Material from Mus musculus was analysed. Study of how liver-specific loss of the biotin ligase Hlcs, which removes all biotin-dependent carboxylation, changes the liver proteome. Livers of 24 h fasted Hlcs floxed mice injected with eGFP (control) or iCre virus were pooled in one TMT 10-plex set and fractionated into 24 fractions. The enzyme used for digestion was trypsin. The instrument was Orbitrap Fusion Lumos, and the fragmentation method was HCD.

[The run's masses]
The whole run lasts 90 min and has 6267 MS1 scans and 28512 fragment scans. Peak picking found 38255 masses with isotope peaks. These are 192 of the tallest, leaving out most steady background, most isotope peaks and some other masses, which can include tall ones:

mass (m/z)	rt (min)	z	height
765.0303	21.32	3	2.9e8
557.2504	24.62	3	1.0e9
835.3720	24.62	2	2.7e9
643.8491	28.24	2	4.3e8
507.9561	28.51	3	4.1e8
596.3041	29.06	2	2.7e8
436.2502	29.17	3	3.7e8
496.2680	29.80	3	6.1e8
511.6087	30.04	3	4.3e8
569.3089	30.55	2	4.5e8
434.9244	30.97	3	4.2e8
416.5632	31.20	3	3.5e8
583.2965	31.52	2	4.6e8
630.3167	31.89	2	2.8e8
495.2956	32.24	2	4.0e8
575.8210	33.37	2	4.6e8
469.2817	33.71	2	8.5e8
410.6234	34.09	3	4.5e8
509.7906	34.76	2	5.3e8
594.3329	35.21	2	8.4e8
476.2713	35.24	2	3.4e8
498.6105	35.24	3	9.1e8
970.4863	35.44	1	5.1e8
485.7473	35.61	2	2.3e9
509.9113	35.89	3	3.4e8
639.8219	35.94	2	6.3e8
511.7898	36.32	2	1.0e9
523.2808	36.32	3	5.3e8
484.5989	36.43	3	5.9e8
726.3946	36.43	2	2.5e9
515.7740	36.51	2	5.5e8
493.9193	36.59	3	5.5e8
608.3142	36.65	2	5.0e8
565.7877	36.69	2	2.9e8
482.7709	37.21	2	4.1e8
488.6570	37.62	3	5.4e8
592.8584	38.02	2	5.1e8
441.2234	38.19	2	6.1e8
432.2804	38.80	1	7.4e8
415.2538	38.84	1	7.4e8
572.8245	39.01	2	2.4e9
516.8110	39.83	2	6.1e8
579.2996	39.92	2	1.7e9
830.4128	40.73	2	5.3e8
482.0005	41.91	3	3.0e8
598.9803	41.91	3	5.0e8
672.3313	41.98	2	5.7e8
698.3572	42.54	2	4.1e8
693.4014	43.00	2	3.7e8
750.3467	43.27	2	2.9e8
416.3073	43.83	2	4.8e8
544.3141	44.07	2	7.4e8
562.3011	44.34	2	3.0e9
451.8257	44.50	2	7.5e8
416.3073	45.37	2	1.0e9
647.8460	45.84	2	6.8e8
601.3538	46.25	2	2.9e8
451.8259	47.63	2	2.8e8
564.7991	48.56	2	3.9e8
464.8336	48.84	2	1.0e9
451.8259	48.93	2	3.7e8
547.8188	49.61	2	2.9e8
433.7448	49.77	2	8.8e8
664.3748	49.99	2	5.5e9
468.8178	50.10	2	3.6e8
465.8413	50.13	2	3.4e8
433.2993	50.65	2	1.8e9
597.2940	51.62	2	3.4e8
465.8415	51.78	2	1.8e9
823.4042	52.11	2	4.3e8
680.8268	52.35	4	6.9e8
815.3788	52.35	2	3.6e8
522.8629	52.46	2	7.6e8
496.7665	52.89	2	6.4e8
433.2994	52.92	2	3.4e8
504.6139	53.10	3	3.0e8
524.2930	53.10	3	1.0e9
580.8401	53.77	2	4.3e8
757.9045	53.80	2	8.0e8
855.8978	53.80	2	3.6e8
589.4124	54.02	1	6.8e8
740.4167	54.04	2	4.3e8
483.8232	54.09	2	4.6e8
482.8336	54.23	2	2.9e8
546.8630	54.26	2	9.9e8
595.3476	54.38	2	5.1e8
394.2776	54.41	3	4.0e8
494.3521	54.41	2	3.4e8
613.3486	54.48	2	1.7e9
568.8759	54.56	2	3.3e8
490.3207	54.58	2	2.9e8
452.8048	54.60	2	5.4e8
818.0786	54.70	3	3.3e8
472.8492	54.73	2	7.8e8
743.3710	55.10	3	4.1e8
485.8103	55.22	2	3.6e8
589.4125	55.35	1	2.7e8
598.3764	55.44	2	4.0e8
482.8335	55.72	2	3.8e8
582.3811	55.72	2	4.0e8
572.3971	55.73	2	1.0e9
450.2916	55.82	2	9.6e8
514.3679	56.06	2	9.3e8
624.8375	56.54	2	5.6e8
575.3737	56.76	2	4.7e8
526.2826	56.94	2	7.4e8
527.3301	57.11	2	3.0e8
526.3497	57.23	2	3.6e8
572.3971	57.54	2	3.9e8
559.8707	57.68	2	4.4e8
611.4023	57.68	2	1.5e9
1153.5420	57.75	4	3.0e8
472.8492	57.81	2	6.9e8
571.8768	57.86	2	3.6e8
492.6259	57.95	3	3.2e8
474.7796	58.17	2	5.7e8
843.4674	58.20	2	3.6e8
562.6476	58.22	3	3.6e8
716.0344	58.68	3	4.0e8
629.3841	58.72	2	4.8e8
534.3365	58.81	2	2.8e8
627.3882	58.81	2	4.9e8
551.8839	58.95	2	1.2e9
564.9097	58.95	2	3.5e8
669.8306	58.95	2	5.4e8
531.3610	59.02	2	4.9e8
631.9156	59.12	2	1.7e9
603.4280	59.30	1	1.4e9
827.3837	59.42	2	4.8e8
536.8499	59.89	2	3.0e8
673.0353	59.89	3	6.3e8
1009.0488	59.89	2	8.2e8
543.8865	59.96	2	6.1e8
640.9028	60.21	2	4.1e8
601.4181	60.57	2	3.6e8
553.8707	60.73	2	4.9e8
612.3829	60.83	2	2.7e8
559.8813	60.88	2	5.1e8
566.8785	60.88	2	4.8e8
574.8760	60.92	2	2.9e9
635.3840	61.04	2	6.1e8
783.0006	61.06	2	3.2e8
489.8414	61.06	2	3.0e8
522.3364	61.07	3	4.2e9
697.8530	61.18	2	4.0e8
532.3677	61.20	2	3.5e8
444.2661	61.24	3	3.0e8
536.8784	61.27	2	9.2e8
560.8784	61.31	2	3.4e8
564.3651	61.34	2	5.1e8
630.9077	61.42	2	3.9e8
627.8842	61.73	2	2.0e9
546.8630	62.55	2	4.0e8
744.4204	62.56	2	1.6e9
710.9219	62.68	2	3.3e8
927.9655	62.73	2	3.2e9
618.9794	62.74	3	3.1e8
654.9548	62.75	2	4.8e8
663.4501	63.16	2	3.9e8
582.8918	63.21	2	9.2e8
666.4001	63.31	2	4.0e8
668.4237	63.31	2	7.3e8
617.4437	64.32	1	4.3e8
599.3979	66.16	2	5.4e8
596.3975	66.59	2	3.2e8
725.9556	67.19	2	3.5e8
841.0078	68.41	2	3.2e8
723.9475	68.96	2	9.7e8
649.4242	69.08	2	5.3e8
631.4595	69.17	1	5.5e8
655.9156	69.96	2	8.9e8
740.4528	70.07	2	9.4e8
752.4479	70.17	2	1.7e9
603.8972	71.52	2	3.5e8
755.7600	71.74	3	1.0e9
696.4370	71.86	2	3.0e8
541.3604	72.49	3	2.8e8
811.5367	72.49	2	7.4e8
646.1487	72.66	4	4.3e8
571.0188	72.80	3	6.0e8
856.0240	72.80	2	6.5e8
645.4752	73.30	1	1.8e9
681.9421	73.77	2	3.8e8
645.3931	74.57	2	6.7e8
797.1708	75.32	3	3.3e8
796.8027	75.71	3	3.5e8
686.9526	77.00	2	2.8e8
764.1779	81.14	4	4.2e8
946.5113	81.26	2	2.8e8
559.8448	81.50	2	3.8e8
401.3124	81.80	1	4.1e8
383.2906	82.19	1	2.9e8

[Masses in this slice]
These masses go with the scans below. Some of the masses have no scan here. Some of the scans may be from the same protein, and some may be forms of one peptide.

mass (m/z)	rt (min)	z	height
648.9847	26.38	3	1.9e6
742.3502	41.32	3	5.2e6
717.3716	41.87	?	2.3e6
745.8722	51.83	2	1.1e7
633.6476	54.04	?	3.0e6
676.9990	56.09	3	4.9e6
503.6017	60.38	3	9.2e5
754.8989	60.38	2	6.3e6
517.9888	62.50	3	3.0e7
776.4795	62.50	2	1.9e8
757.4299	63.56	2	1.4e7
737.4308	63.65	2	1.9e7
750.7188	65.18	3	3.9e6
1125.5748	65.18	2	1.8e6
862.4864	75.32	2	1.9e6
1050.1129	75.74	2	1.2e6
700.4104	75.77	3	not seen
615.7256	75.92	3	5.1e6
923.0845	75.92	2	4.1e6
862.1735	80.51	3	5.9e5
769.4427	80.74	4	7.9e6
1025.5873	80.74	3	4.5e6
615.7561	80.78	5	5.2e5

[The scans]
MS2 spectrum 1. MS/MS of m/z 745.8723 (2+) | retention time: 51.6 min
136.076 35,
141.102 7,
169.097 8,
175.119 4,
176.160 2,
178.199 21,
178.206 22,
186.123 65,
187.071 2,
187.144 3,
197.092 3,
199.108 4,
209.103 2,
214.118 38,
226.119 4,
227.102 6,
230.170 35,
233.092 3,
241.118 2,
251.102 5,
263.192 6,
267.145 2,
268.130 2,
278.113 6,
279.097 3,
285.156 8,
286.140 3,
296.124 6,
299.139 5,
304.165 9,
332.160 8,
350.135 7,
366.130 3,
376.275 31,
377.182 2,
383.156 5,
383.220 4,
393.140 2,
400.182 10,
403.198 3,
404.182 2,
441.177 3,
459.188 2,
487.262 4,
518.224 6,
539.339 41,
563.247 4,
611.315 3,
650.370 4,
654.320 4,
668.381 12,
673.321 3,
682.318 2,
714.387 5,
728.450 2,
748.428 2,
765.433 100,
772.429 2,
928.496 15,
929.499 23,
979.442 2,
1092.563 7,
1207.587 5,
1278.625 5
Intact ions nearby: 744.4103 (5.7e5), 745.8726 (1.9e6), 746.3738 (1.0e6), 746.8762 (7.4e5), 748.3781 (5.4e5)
Match: NVADYYPEYK[TMT6plex] (prob. 0.99)
Protein: V-type proton ATPase subunit d 1 (Atp6v0d1, P51863)
Ions assigned: y4 = 765.433, a2 = 186.123, y2 = 539.339, b2 = 214.118, immonium Y = 136.076, intact tag = 230.170, y1 = 376.275, y5 = 928.496, y3 = 668.381, b4 = 400.182, b3 = 285.156, internal ADY = 350.135, internal PE = 227.102, internal DY-CO = 251.102, b4-NH3 = 383.156, y3-H2O = 650.370, internal PE-CO = 199.108, b5 = 563.247, b2-NH3 = 197.092, internal VAD = 286.140, internal DY = 279.097, internal AD = 187.071, b3-NH3 = 268.130, b3-H2O = 267.145

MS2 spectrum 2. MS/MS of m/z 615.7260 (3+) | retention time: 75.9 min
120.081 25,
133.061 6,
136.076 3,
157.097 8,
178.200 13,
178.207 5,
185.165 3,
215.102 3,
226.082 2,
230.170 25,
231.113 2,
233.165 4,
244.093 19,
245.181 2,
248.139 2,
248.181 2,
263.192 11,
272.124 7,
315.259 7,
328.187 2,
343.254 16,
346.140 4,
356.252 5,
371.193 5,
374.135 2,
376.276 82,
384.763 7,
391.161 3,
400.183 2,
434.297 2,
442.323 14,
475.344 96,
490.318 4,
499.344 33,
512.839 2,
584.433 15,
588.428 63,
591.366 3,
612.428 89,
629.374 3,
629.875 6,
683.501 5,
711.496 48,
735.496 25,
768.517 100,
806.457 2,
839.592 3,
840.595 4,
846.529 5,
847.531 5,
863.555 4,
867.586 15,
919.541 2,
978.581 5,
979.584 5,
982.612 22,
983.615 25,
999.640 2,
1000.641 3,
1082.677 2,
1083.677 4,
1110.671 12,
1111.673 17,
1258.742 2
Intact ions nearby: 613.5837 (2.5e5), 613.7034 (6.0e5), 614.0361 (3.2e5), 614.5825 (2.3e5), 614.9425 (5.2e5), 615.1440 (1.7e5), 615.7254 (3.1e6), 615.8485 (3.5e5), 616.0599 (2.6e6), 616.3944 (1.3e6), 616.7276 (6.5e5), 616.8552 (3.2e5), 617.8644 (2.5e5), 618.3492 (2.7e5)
Match: [TMT6plex]-IVGLVGVDQFLVK[TMT6plex] (prob. 0.99)
Protein: Elongation factor 2 (Eef2, P58252)
Ions assigned: b6 = 768.517, y2 = 475.344, b4 = 612.428, y1 = 376.276, y3 = 588.428, b5 = 711.496, b3 = 499.344, y4 = 735.496, immonium F = 120.081, b8 isotope = 983.615, intact tag = 230.170, b8 = 982.612, internal DQ = 244.093, b1 = 343.254, b7 = 867.586, a4 = 584.433, b2 = 442.323, b9 = 1110.671, internal VG = 157.097, internal GVD = 272.124, a1 = 315.259, y6 isotope = 979.584, internal VGVD = 371.193, y6 = 978.581, y5-NH3 = 846.529, a5 = 683.501, y5 = 863.555, internal DQF = 391.161, a7 = 839.592, internal VD = 215.102, a9 = 1082.677, internal GVDQ = 400.183

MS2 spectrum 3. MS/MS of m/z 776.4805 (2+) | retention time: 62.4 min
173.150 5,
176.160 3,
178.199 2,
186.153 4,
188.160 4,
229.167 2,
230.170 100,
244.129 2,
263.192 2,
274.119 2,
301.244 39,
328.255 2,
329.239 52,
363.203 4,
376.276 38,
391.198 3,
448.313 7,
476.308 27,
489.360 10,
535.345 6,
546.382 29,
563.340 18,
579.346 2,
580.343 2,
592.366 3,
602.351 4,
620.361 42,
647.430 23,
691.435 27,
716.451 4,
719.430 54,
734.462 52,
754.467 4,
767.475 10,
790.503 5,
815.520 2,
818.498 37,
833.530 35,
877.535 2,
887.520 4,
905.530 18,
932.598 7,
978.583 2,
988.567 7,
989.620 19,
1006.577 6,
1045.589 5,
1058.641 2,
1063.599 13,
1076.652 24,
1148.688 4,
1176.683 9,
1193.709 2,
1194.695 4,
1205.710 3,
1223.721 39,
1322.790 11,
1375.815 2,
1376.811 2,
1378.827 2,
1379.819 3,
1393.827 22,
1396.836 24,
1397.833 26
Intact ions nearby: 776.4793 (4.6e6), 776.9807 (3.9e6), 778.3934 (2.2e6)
Match: [TMT6plex]-VFSGVVSTGLK[TMT6plex] (prob. 0.99)
Protein: Elongation factor 2 (Eef2, P58252)
Ions assigned: intact tag = 230.170, b5 = 719.430, b1 = 329.239, y5 = 734.462, b4 = 620.361, y10 = 1223.721, a1 = 301.244, y1 = 376.276, b6 = 818.498, y6 = 833.530, y3 = 546.382, b2 = 476.308, a5 = 691.435, y9 = 1076.652, y4 = 647.430, y8 = 989.620, b7 = 905.530, b3 = 563.340, b9 = 1063.599, p-H2O++ = 767.475, y2 = 489.360, b10 = 1176.683, b8-H2O = 988.567, y7 = 932.598, a2 = 448.313, b8 = 1006.577, a3 = 535.345, b9-H2O = 1045.589, a6 = 790.503, a10 = 1148.688, b7-H2O = 887.520, y5-H2O = 716.451, b4-H2O = 602.351, internal FSGV = 391.198, y10-H2O = 1205.710, a4 = 592.366, a7 = 877.535, a8 = 978.583, y9-H2O = 1058.641, y6-H2O = 815.520, internal SGV = 244.129

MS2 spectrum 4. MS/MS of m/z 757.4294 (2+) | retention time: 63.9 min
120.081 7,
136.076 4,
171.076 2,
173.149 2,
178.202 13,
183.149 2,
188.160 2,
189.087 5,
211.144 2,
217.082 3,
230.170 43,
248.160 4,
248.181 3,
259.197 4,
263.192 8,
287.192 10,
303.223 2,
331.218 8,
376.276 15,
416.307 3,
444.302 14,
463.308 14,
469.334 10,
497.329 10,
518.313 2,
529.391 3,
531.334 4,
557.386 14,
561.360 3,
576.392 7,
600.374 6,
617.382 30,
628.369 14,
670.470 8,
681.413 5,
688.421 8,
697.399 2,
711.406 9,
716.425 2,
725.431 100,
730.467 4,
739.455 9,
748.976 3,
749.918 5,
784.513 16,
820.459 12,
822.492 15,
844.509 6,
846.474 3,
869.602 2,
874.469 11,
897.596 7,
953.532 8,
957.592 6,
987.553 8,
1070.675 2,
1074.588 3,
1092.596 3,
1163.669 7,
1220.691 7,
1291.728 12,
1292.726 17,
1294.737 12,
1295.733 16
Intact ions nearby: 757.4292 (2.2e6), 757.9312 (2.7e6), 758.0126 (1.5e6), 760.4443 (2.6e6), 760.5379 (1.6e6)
Match: [TMT6plex]-GPLMM[Oxidation]YISK[TMT6plex] (prob. 0.98)
Protein: Elongation factor 2 (Eef2, P58252)
Ions assigned: p-CH4SO++ = 725.431, intact tag = 230.170, y1 = 376.276, y5-CH4SO = 822.492, y2 = 463.308, b4 = 628.369, b6-CH4SO = 874.469, a3 = 469.334, b3 = 497.329, b1 = 287.192, b5-CH4SO = 711.406, y4 = 739.455, y6-CH4SO = 953.532, b7-CH4SO = 987.553, y8-CH4SO = 1163.669, y3 = 576.392, a4 = 600.374, immonium Y = 136.076, a1 = 259.197, b8-CH4SO = 1074.588

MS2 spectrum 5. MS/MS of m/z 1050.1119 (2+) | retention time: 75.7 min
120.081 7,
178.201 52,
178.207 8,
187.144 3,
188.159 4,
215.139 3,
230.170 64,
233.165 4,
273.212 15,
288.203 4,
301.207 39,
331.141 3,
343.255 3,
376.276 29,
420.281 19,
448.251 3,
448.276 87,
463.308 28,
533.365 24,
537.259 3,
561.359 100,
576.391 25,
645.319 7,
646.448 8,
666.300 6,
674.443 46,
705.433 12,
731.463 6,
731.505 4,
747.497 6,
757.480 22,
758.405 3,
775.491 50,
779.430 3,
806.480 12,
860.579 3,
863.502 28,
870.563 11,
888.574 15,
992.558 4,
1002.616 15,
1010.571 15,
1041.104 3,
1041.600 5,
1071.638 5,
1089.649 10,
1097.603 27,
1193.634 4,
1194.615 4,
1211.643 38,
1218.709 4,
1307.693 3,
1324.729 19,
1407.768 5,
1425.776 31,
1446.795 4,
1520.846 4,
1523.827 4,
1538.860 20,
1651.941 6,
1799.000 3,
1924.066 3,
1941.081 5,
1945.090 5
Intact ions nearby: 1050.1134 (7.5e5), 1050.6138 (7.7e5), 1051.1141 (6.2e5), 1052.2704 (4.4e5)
Match: [TMT6plex]-AFIITINSFGTELSK[TMT6plex] (prob. 0.99)
Protein: V-type proton ATPase subunit d 1 (Atp6v0d1, P51863)
Ions assigned: b3 = 561.359, b2 = 448.276, intact tag = 230.170, b5 = 775.491, b4 = 674.443, b1 = 301.207, y9 = 1211.643, y11 = 1425.776, y1 = 376.276, y2 = 463.308, y6 = 863.502, y8 = 1097.603, y3 = 576.391, a3 = 533.365, b5-H2O = 757.480, y12 = 1538.860, y10 = 1324.729, a2 = 420.281, b6 = 888.574, a1 = 273.212, y7 = 1010.571, b7 = 1002.616, y5 = 806.480, y4 = 705.433, b6-H2O = 870.563, b8 = 1089.649, a4 = 646.448, immonium F = 120.081, y13 = 1651.941, a5 = 747.497, p-NH3++ = 1041.600, b8-H2O = 1071.638, y11-H2O = 1407.768, y9-H2O = 1193.634, b12 = 1523.827, y12-H2O = 1520.846, y7-H2O = 992.558, b9-H2O = 1218.709, y9-NH3 = 1194.615, a6 = 860.579, y14 = 1799.000, p-H2O++ = 1041.104, internal IT-CO = 187.144, internal IT = 215.139, y10-NH3 = 1307.693

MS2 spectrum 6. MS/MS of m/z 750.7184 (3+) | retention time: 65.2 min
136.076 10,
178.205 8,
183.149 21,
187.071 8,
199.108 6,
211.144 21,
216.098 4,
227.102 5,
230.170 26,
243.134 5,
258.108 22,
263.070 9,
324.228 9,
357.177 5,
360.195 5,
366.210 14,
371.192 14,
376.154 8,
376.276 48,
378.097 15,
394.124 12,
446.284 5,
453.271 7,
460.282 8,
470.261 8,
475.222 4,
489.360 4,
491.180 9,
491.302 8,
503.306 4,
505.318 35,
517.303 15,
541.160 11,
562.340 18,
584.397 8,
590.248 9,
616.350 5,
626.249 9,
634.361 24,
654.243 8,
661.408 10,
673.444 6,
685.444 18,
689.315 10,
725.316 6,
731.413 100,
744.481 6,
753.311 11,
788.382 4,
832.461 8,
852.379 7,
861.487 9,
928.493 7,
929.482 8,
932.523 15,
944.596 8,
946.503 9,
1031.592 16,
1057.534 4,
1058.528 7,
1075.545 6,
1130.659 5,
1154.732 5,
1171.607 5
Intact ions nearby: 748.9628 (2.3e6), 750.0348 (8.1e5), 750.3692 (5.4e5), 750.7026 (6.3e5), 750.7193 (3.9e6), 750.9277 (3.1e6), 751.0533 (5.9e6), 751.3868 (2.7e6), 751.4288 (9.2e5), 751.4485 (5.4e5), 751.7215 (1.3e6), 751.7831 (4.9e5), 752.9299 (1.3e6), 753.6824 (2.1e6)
Match: YDDM[Oxidation]LVVPIIENTPEEK[TMT6plex] (prob. 0.99)
Protein: Methylthioribulose-1-phosphate dehydratase (Apip, Q9WVQ5)
Ions assigned: y4 = 731.413, y1 = 376.276, y2 = 505.318, intact tag = 230.170, y3 = 634.361, internal PI = 211.144, internal PI-CO = 183.149, internal DDM[Oxidation] = 378.097, y4++ = 366.210, b3 = 394.124, b6 = 753.311, b4 = 541.160, immonium Y = 136.076, b6-CH4SO = 689.315, b5-CH4SO = 590.248, internal DM[Oxidation] = 263.070, internal PII = 324.228, internal DDM[Oxidation]L = 491.180, a5 = 626.249, y6 = 946.503, internal DM[Oxidation]L = 376.154, y6-NH3 = 929.482, y5 = 832.461, b5 = 654.243, internal IIEN = 470.261, b7 = 852.379, y7-NH3 = 1058.528, y6-H2O = 928.493, internal PIIE = 453.271, y7 = 1075.545, internal TP = 199.108, a6 = 725.316, internal IEN = 357.177, y8-NH3 = 1171.607, internal IE = 243.134, y3-H2O = 616.350, internal M[Oxidation]LV = 360.195, internal PE = 227.102, internal DM[Oxidation]LV = 475.222, internal NT = 216.098, b7-CH4SO = 788.382, y7-H2O = 1057.534

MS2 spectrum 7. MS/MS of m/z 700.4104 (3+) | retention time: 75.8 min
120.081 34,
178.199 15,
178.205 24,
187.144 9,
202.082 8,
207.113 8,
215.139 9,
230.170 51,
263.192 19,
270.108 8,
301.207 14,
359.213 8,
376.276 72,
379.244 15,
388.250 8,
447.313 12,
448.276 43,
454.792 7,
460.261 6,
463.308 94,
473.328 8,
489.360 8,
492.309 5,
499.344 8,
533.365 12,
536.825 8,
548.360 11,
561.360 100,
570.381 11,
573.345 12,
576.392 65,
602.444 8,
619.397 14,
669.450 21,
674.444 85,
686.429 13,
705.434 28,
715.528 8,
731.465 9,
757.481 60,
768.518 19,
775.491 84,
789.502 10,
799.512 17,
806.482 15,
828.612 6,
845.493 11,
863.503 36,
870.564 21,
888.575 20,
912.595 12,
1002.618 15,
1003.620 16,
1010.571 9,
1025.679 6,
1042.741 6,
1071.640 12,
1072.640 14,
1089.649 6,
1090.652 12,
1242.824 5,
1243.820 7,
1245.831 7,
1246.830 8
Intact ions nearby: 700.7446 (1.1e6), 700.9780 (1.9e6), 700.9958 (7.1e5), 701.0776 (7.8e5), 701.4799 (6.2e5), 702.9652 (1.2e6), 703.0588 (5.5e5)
The same neutral mass as scan 5, in a different charge state and at about the same time. Recurring here: that scan's b8, y1, y2, y3, y4, y5, y6 and y7.
Match: [TMT6plex]-AFIITINSFGTELSK[TMT6plex] (prob. 0.99)
Protein: V-type proton ATPase subunit d 1 (Atp6v0d1, P51863)
Ions assigned: b3 = 561.360, y2 = 463.308, b4 = 674.444, b5 = 775.491, y1 = 376.276, y3 = 576.392, b5-H2O = 757.481, intact tag = 230.170, b2 = 448.276, y6 = 863.503, immonium F = 120.081, y4 = 705.434, b6-H2O = 870.564, b6 = 888.575, b7 isotope = 1003.620, b7 = 1002.618, y5 = 806.482, b8-H2O isotope = 1072.640, b1 = 301.207, b8-H2O = 1071.640, a3 = 533.365, y6-H2O = 845.493, internal IT-CO = 187.144, internal IT = 215.139, y7 = 1010.571, internal NS = 202.082, b8 = 1089.649
Likely co-fragmented peptide: [TMT6plex]-ETLLLLLK[TMT6plex] [z=2] - b2 = 460.261, y2 = 489.360, b3 = 573.345, y3 = 602.444, b4 = 686.429, y4 = 715.528, b5 = 799.512, y5 = 828.612, b6 = 912.595, b7 = 1025.679, y7 = 1042.741

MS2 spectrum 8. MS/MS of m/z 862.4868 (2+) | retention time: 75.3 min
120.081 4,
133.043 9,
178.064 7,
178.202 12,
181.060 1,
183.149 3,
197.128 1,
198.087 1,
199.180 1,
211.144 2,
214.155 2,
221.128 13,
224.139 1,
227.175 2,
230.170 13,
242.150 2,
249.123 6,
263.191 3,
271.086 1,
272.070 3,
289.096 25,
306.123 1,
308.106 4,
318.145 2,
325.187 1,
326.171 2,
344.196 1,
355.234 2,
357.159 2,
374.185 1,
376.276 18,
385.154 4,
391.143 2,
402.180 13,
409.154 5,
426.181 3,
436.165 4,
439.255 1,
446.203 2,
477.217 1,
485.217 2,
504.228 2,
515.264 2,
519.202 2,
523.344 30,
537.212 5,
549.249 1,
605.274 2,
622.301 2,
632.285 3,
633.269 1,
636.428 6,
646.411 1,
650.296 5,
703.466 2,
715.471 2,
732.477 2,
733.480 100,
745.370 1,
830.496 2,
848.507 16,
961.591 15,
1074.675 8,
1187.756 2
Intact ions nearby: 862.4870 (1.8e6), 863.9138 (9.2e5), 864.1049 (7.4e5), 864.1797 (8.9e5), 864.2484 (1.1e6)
Match: TFC[Carbamidomethyl]QLILDPIFK[TMT6plex] (prob. 0.99)
Protein: Elongation factor 2 (Eef2, P58252)
Ions assigned: y4 = 733.480, y2 = 523.344, internal C[Carbamidomethyl]Q = 289.096, y1 = 376.276, y5 = 848.507, y6 = 961.591, intact tag = 230.170, internal C[Carbamidomethyl]QL = 402.180, a2 = 221.128, immonium C(cam) = 133.043, y7 = 1074.675, b2 = 249.123, y3 = 636.428, b3 = 409.154, b5 = 650.296, b4 = 537.212, internal FC[Carbamidomethyl] = 308.106, immonium F = 120.081, internal FC[Carbamidomethyl]Q = 436.165, b5-H2O = 632.285, internal PI-CO = 183.149, internal QL = 242.150, a5 = 622.301, y8 = 1187.756, internal LDP = 326.171, internal PI = 211.144, internal QLI = 355.234, y4-H2O = 715.471, internal LI = 227.175, b4-H2O = 519.202, b3-H2O = 391.143, y5-H2O = 830.496, internal C[Carbamidomethyl]QLI = 515.264, internal QL-CO = 214.155, internal FC[Carbamidomethyl]QL = 549.249, internal LI-CO = 199.180, b6-H2O = 745.370, internal ILDP = 439.255, b5-NH3 = 633.269

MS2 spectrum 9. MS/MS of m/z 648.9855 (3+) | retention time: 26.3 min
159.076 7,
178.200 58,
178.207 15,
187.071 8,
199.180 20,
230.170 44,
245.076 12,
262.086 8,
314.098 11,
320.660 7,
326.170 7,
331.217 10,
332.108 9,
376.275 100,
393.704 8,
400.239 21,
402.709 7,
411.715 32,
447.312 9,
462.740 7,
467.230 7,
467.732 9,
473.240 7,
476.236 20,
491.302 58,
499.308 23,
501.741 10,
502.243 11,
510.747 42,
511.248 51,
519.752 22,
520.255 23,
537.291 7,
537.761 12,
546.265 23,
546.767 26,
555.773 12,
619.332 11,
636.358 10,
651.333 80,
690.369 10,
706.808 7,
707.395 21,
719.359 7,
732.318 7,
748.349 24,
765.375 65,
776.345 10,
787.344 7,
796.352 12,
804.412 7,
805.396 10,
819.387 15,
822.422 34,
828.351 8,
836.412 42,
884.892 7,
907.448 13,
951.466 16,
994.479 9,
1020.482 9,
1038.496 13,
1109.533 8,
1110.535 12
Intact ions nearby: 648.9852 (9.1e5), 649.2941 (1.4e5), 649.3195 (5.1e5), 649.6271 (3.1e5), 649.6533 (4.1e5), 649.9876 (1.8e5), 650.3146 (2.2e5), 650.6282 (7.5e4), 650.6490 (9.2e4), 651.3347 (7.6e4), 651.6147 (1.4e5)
Match: no peptide assigned

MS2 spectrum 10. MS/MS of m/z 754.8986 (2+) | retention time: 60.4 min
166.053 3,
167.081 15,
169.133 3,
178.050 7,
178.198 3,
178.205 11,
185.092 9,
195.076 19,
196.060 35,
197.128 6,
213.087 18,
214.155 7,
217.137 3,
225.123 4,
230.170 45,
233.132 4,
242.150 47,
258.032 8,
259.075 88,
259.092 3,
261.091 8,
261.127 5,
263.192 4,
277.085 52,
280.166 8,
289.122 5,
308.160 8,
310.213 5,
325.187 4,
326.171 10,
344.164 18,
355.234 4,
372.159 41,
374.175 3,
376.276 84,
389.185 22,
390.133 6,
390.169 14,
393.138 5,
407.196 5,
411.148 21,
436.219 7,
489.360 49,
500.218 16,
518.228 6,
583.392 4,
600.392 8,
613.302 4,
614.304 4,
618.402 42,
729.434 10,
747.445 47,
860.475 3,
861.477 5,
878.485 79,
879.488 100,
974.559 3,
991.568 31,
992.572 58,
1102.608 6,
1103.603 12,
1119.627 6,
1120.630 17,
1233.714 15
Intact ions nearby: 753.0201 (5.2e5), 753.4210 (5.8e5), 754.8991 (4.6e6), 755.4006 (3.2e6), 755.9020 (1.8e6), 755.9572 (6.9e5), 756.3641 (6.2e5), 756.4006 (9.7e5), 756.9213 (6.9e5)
Match: EM[Oxidation]LQIMEEIK[TMT6plex] (prob. 0.99)
Protein: Alanine--glyoxylate aminotransferase (Agxt, O35423)
Ions assigned: b2-H2O = 259.075, y1 = 376.276, y5 = 878.485, b2 = 277.085, y2 = 489.360, y4 = 747.445, internal LQ = 242.150, intact tag = 230.170, y3 = 618.402, b3-H2O = 372.159, y6 = 991.568, internal M[Oxidation]LQ = 389.185, b2-CH4SO = 213.087, b4-H2O = 500.218, b3 = 390.169, y4-H2O = 729.434, b3-CH4SO = 326.171, y3-H2O = 600.392, internal ME = 261.091, internal LQ-CO = 214.155, y7-NH3 = 1102.608, internal MEE = 390.133, y7 = 1119.627, b4 = 518.228, internal M[Oxidation]L = 261.127, internal M[Oxidation]L-CO = 233.132, internal LQI = 355.234, b5-H2O = 613.302, internal EE = 259.092, y5-H2O = 860.475, internal IME = 374.175

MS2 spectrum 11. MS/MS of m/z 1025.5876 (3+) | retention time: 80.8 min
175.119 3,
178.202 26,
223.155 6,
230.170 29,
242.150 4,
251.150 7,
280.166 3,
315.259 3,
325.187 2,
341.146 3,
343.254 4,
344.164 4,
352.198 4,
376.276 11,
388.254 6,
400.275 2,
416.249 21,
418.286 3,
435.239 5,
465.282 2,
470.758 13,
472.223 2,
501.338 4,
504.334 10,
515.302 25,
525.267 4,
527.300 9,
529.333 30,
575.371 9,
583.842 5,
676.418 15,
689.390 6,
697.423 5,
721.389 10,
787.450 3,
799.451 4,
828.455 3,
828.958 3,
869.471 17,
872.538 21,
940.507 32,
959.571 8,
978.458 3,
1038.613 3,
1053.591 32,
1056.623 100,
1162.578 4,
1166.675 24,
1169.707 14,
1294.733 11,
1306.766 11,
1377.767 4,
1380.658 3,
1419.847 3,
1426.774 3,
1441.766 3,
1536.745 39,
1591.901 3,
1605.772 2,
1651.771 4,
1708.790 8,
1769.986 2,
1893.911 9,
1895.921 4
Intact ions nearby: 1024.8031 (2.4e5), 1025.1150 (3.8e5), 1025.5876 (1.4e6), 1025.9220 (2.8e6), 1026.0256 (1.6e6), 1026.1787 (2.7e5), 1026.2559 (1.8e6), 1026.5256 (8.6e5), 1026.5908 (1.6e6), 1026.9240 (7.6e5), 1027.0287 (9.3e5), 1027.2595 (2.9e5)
Match: [TMT6plex]-WLPAGDALLQM[Oxidation]ITIHLPSPVTAQK[TMT6plex] (prob. 0.99)
Protein: Elongation factor 2 (Eef2, P58252)
Ions assigned: y8 = 1056.623, b7 = 940.507, b8 = 1053.591, b2 = 529.333, intact tag = 230.170, b9 = 1166.675, y6 = 872.538, b1 = 416.249, b6 = 869.471, y4 = 676.418, y9 = 1169.707, y10 = 1306.766, b10 = 1294.733, y1 = 376.276, y2 = 504.334, y3 = 575.371, y7 = 959.571, internal IH = 251.150, internal IH-CO = 223.155, b4 = 697.423, b11-CH4SO = 1377.767, internal LQ = 242.150, a2 = 501.338, internal PAGDAL = 525.267, internal TIH = 352.198, y8-H2O = 1038.613, internal PAGD = 341.146, y11 = 1419.847, b13-CH4SO = 1591.901, b11 = 1441.766, internal ITIH = 465.282

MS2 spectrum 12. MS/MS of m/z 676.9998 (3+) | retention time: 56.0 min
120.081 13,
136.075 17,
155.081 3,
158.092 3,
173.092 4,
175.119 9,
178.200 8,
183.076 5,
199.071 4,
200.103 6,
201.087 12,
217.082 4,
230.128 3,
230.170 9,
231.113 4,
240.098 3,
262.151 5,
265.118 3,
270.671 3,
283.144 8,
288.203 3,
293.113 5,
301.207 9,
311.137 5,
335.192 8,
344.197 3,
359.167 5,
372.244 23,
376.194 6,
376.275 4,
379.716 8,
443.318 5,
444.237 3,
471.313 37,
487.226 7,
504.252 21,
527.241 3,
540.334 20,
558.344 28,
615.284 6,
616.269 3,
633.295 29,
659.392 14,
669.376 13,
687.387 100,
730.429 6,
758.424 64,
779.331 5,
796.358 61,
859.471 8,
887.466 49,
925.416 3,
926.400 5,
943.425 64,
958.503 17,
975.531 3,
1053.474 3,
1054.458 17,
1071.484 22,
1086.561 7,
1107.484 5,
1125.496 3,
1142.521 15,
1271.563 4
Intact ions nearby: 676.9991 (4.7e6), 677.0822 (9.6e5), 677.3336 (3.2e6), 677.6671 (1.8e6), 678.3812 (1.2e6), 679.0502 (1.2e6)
Match: [TMT6plex]-AAVSEAEAQFYEQNSR (prob. 0.99)
Protein: Alpha-N-acetylglucosaminidase (Naglu, O88325)
Ions assigned: b5 = 687.387, b6 = 758.424, y7 = 943.425, y6 = 796.358, b7 = 887.466, b3 = 471.313, y5 = 633.295, b4 = 558.344, b2 = 372.244, y8 = 1071.484, y4 = 504.252, b4-H2O = 540.334, immonium Y = 136.075, y8-NH3 = 1054.458, b8 = 958.503, y9 = 1142.521, a5 = 659.392, immonium F = 120.081, b5-H2O = 669.376, internal EA = 201.087, intact tag = 230.170, b1 = 301.207, y1 = 175.119, internal FY-CO = 283.144, a7 = 859.471, b9 = 1086.561, y4-NH3 = 487.226, internal AQ = 200.103, y3 = 376.194, a6 = 730.429, y5-H2O = 615.284, y3-NH3 = 359.167, internal EA-H2O = 183.076, a3 = 443.318, y2 = 262.151, y6-NH3 = 779.331, internal YE = 293.113, y7-NH3 = 926.400, internal FY = 311.137, y10 = 1271.563, internal SE-H2O = 199.071, internal SE = 217.082, internal EA-CO = 173.092, y8-H2O = 1053.474, y5-NH3 = 616.269, y8-H2O++ = 527.241, y9-NH3 = 1125.496, y1-NH3 = 158.092, y7-H2O = 925.416, internal YE-CO = 265.118

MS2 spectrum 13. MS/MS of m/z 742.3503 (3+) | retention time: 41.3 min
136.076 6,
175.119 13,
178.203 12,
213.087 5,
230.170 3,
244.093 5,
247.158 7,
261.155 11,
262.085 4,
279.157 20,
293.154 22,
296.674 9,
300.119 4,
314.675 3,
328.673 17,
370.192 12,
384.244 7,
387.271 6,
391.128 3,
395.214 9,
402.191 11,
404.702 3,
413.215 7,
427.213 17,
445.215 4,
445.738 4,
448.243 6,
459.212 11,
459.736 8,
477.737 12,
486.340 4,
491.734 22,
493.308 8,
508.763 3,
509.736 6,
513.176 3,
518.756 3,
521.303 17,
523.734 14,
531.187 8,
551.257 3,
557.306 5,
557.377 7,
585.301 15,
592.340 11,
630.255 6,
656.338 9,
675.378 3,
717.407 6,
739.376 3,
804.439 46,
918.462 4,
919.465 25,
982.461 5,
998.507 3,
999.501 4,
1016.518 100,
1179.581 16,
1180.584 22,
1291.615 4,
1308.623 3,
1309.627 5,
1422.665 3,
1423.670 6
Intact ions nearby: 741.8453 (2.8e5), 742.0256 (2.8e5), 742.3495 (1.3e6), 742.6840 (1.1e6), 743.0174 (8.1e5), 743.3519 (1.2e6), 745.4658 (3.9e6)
Match: [TMT6plex]-M[Oxidation]AHAM[Oxidation]NEYPDSC[Carbamidomethyl]AVLVR (prob. 0.99)
Protein: Methylthioribulose-1-phosphate dehydratase (Apip, Q9WVQ5)
Ions assigned: y9 = 1016.518, y7 = 804.439, y8 = 919.465, y10 isotope = 1180.584, b3++ = 293.154, b4++ = 328.673, b3-CH4SO = 521.303, y10 = 1179.581, b3 = 585.301, b7++ = 523.734, y1 = 175.119, b4-CH4SO = 592.340, b5++ = 402.191, b6++ = 459.212, b4 = 656.338, internal PDSC[Carbamidomethyl]A = 531.187, b2-CH4SO = 384.244, y5 = 557.377, b2 = 448.243, y6 = 717.407, internal PDSC[Carbamidomethyl]AV = 630.255, immonium Y = 136.076, y3 = 387.271, a3 = 557.306, internal PD = 213.087, internal NE = 244.093, b7-CH4SO = 982.461, y4 = 486.340, y9-NH3 = 999.501, internal M[Oxidation]N = 262.085, internal PDS = 300.119, y12 = 1422.665, intact tag = 230.170, internal M[Oxidation]NE = 391.128, y9-H2O = 998.507, y9++ = 508.763, y11 = 1308.623, b5-CH4SO = 739.376

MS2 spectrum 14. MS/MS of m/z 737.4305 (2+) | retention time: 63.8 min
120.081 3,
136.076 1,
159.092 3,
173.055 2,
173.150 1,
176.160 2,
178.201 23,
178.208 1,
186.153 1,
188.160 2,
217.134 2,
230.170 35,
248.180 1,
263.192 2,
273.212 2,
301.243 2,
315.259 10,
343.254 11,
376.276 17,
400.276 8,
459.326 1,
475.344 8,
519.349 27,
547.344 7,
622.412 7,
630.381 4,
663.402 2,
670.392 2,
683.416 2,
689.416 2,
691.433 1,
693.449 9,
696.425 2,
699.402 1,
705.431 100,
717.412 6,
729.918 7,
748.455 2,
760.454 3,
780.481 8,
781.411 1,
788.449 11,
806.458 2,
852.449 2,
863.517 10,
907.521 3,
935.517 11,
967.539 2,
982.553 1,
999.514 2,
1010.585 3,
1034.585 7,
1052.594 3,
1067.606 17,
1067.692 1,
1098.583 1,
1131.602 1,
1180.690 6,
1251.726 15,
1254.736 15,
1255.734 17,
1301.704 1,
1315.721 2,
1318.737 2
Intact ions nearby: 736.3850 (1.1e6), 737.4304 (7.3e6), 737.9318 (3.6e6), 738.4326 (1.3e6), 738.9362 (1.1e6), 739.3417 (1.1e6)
Match: [TMT6plex]-LGFM[Oxidation]SAFVK[TMT6plex] (prob. 0.99)
Protein: Dihydrolipoyllysine-residue succinyltransferase component of 2-oxoglutarate dehydrogenase complex, mitochondrial (Dlst, Q9D2G2)
Ions assigned: p-CH4SO++ = 705.431, intact tag = 230.170, a3 = 519.349, y1 = 376.276, y8-CH4SO = 1067.606, b7-CH4SO = 935.517, b6-CH4SO = 788.449, b1 = 343.254, y6-CH4SO = 863.517, a1 = 315.259, y4 = 693.449, b2 = 400.276, y5 = 780.481, y2 = 475.344, y3 = 622.412, b3 = 547.344, b8-CH4SO = 1034.585, b5-CH4SO = 717.412, b4-CH4SO = 630.381, immonium F = 120.081, y7-CH4SO = 1010.585, b7 = 999.514, b6 = 852.449, b8 = 1098.583, b5 = 781.411, y8 = 1131.602

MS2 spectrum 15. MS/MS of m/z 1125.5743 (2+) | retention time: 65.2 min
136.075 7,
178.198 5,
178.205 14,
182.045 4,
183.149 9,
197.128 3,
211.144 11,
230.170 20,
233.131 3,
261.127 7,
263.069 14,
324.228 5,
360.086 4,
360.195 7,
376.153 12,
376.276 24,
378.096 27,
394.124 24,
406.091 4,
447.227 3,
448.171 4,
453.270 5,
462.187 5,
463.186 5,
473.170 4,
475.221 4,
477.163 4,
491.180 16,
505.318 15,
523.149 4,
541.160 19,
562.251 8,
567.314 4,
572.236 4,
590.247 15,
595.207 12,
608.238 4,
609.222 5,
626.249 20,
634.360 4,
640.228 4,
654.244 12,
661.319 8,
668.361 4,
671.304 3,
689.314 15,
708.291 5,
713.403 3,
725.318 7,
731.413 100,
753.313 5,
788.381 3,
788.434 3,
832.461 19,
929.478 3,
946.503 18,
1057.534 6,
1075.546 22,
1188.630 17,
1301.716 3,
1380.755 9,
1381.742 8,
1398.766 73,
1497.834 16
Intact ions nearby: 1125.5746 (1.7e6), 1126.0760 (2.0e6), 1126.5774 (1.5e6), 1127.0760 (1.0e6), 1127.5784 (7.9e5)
The same neutral mass as scan 6, in a different charge state and at about the same time. Shared peaks include that scan's b6, y1, y2, y3, y4, y5, y6 and y7.
Match: YDDM[Oxidation]LVVPIIENTPEEK[TMT6plex] (prob. 0.99)
Protein: Methylthioribulose-1-phosphate dehydratase (Apip, Q9WVQ5)
Ions assigned: y4 = 731.413, y10 = 1398.766, internal DDM[Oxidation] = 378.096, b3 = 394.124, y1 = 376.276, y7 = 1075.546, intact tag = 230.170, a5 = 626.249, b4 = 541.160, y5 = 832.461, y6 = 946.503, y8 = 1188.630, y11 = 1497.834, internal DDM[Oxidation]L = 491.180, y2 = 505.318, b5-CH4SO = 590.247, b6-CH4SO = 689.314, internal DM[Oxidation] = 263.069, b5 = 654.244, internal DM[Oxidation]L = 376.153, internal PI = 211.144, internal PI-CO = 183.149, y10-H2O = 1380.755, y10-NH3 = 1381.742, immonium Y = 136.075, a6 = 725.318, internal M[Oxidation]LV = 360.195, internal M[Oxidation]L = 261.127, y7-H2O = 1057.534, internal PII = 324.228, internal PIIE = 453.270, b6 = 753.313, y3 = 634.360, internal DM[Oxidation]LV = 475.221, b4-H2O = 523.149, internal PIIENT = 668.361, b4-CH4SO = 477.163, internal PIIEN = 567.314, y4-H2O = 713.403, y6-NH3 = 929.478, internal VP = 197.128, b7-CH4SO = 788.381, y9 = 1301.716, internal M[Oxidation]L-CO = 233.131

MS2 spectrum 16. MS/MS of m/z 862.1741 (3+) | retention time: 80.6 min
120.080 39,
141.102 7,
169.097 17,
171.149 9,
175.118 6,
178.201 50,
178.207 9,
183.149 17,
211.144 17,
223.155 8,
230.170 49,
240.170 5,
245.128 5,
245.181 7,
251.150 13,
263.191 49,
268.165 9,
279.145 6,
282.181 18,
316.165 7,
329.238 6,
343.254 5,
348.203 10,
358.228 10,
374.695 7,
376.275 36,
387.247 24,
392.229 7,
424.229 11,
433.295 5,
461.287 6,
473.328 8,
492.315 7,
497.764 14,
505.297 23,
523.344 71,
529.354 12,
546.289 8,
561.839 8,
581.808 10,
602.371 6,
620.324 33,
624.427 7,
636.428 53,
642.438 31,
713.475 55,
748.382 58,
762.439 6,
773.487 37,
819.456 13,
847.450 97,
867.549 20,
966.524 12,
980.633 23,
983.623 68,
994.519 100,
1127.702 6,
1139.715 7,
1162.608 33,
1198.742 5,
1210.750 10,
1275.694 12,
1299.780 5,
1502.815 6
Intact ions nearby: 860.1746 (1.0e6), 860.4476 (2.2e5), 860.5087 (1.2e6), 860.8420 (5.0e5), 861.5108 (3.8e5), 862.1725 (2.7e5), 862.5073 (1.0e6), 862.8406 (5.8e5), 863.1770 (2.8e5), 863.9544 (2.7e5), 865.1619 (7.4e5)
Match: [TMT6plex]-QFDQVFPALVAGVPIHLFK[TMT6plex] (prob. 0.99)
Protein: Cytochrome P450 7A1 (Cyp7a1, Q64505)
Ions assigned: b6 = 994.519, b5 = 847.450, y2 = 523.344, y6 = 983.623, b4 = 748.382, y3 = 636.428, intact tag = 230.170, immonium F = 120.080, y4 = 773.487, y1 = 376.275, b8 = 1162.608, b3 = 620.324, y4++ = 387.247, b2 = 505.297, internal PAL = 282.181, internal PI-CO = 183.149, internal PA = 169.097, internal PI = 211.144, internal IH = 251.150, a5 = 819.456, b16-NH3++ = 966.524, b9 = 1275.694, b1 = 358.228, y9 = 1210.750, internal PIH = 348.203, internal IH-CO = 223.155, y8 = 1139.715, y6++ = 492.315, internal PA-CO = 141.102, internal FPA = 316.165, internal PIHL = 461.287, b12 = 1502.815, internal FP = 245.128

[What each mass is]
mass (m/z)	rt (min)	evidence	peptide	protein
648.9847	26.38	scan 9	unknown	-
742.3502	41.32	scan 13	[TMT6plex]-M[Oxidation]AHAM[Oxidation]NEYPDSC[Carbamidomethyl]AVLVR	Apip
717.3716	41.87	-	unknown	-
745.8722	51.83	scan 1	NVADYYPEYK[TMT6plex]	Atp6v0d1
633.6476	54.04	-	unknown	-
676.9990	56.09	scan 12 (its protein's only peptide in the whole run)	[TMT6plex]-AAVSEAEAQFYEQNSR	Naglu (rests on one peptide)
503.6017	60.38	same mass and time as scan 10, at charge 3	EM[Oxidation]LQIMEEIK[TMT6plex]	Agxt
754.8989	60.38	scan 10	EM[Oxidation]LQIMEEIK[TMT6plex]	Agxt
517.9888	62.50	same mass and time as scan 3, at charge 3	[TMT6plex]-VFSGVVSTGLK[TMT6plex]	Eef2
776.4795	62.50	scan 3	[TMT6plex]-VFSGVVSTGLK[TMT6plex]	Eef2
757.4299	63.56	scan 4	[TMT6plex]-GPLMM[Oxidation]YISK[TMT6plex]	Eef2
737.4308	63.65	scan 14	[TMT6plex]-LGFM[Oxidation]SAFVK[TMT6plex]	Dlst
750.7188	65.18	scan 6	YDDM[Oxidation]LVVPIIENTPEEK[TMT6plex]	Apip
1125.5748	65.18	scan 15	YDDM[Oxidation]LVVPIIENTPEEK[TMT6plex]	Apip
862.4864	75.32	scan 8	TFC[Carbamidomethyl]QLILDPIFK[TMT6plex]	Eef2
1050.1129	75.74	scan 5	[TMT6plex]-AFIITINSFGTELSK[TMT6plex]	Atp6v0d1
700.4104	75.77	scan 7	[TMT6plex]-AFIITINSFGTELSK[TMT6plex]	Atp6v0d1
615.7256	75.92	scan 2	[TMT6plex]-IVGLVGVDQFLVK[TMT6plex]	Eef2
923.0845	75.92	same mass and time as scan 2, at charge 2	[TMT6plex]-IVGLVGVDQFLVK[TMT6plex]	Eef2
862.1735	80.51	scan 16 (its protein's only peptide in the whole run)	[TMT6plex]-QFDQVFPALVAGVPIHLFK[TMT6plex]	Cyp7a1 (rests on one peptide)
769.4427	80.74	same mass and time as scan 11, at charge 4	[TMT6plex]-WLPAGDALLQM[Oxidation]ITIHLPSPVTAQK[TMT6plex]	Eef2
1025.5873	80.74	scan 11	[TMT6plex]-WLPAGDALLQM[Oxidation]ITIHLPSPVTAQK[TMT6plex]	Eef2
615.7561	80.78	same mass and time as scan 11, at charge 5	[TMT6plex]-WLPAGDALLQM[Oxidation]ITIHLPSPVTAQK[TMT6plex]	Eef2

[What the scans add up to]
- Scans 1, 5 and 7: 2 peptides of V-type proton ATPase subunit d 1 (Atp6v0d1, P51863). These scans cover residues 220-234 and 266-275 of its 351 residues.
- Scans 2, 3, 4, 8 and 11: 5 peptides of Elongation factor 2 (Eef2, P58252). These scans cover residues 288-299, 343-366, 392-400, 416-426 and 469-481 of its 858 residues.
- Scans 6, 13 and 15: 2 peptides of Methylthioribulose-1-phosphate dehydratase (Apip, Q9WVQ5). These scans cover residues 154-170 and 176-192 of its 241 residues.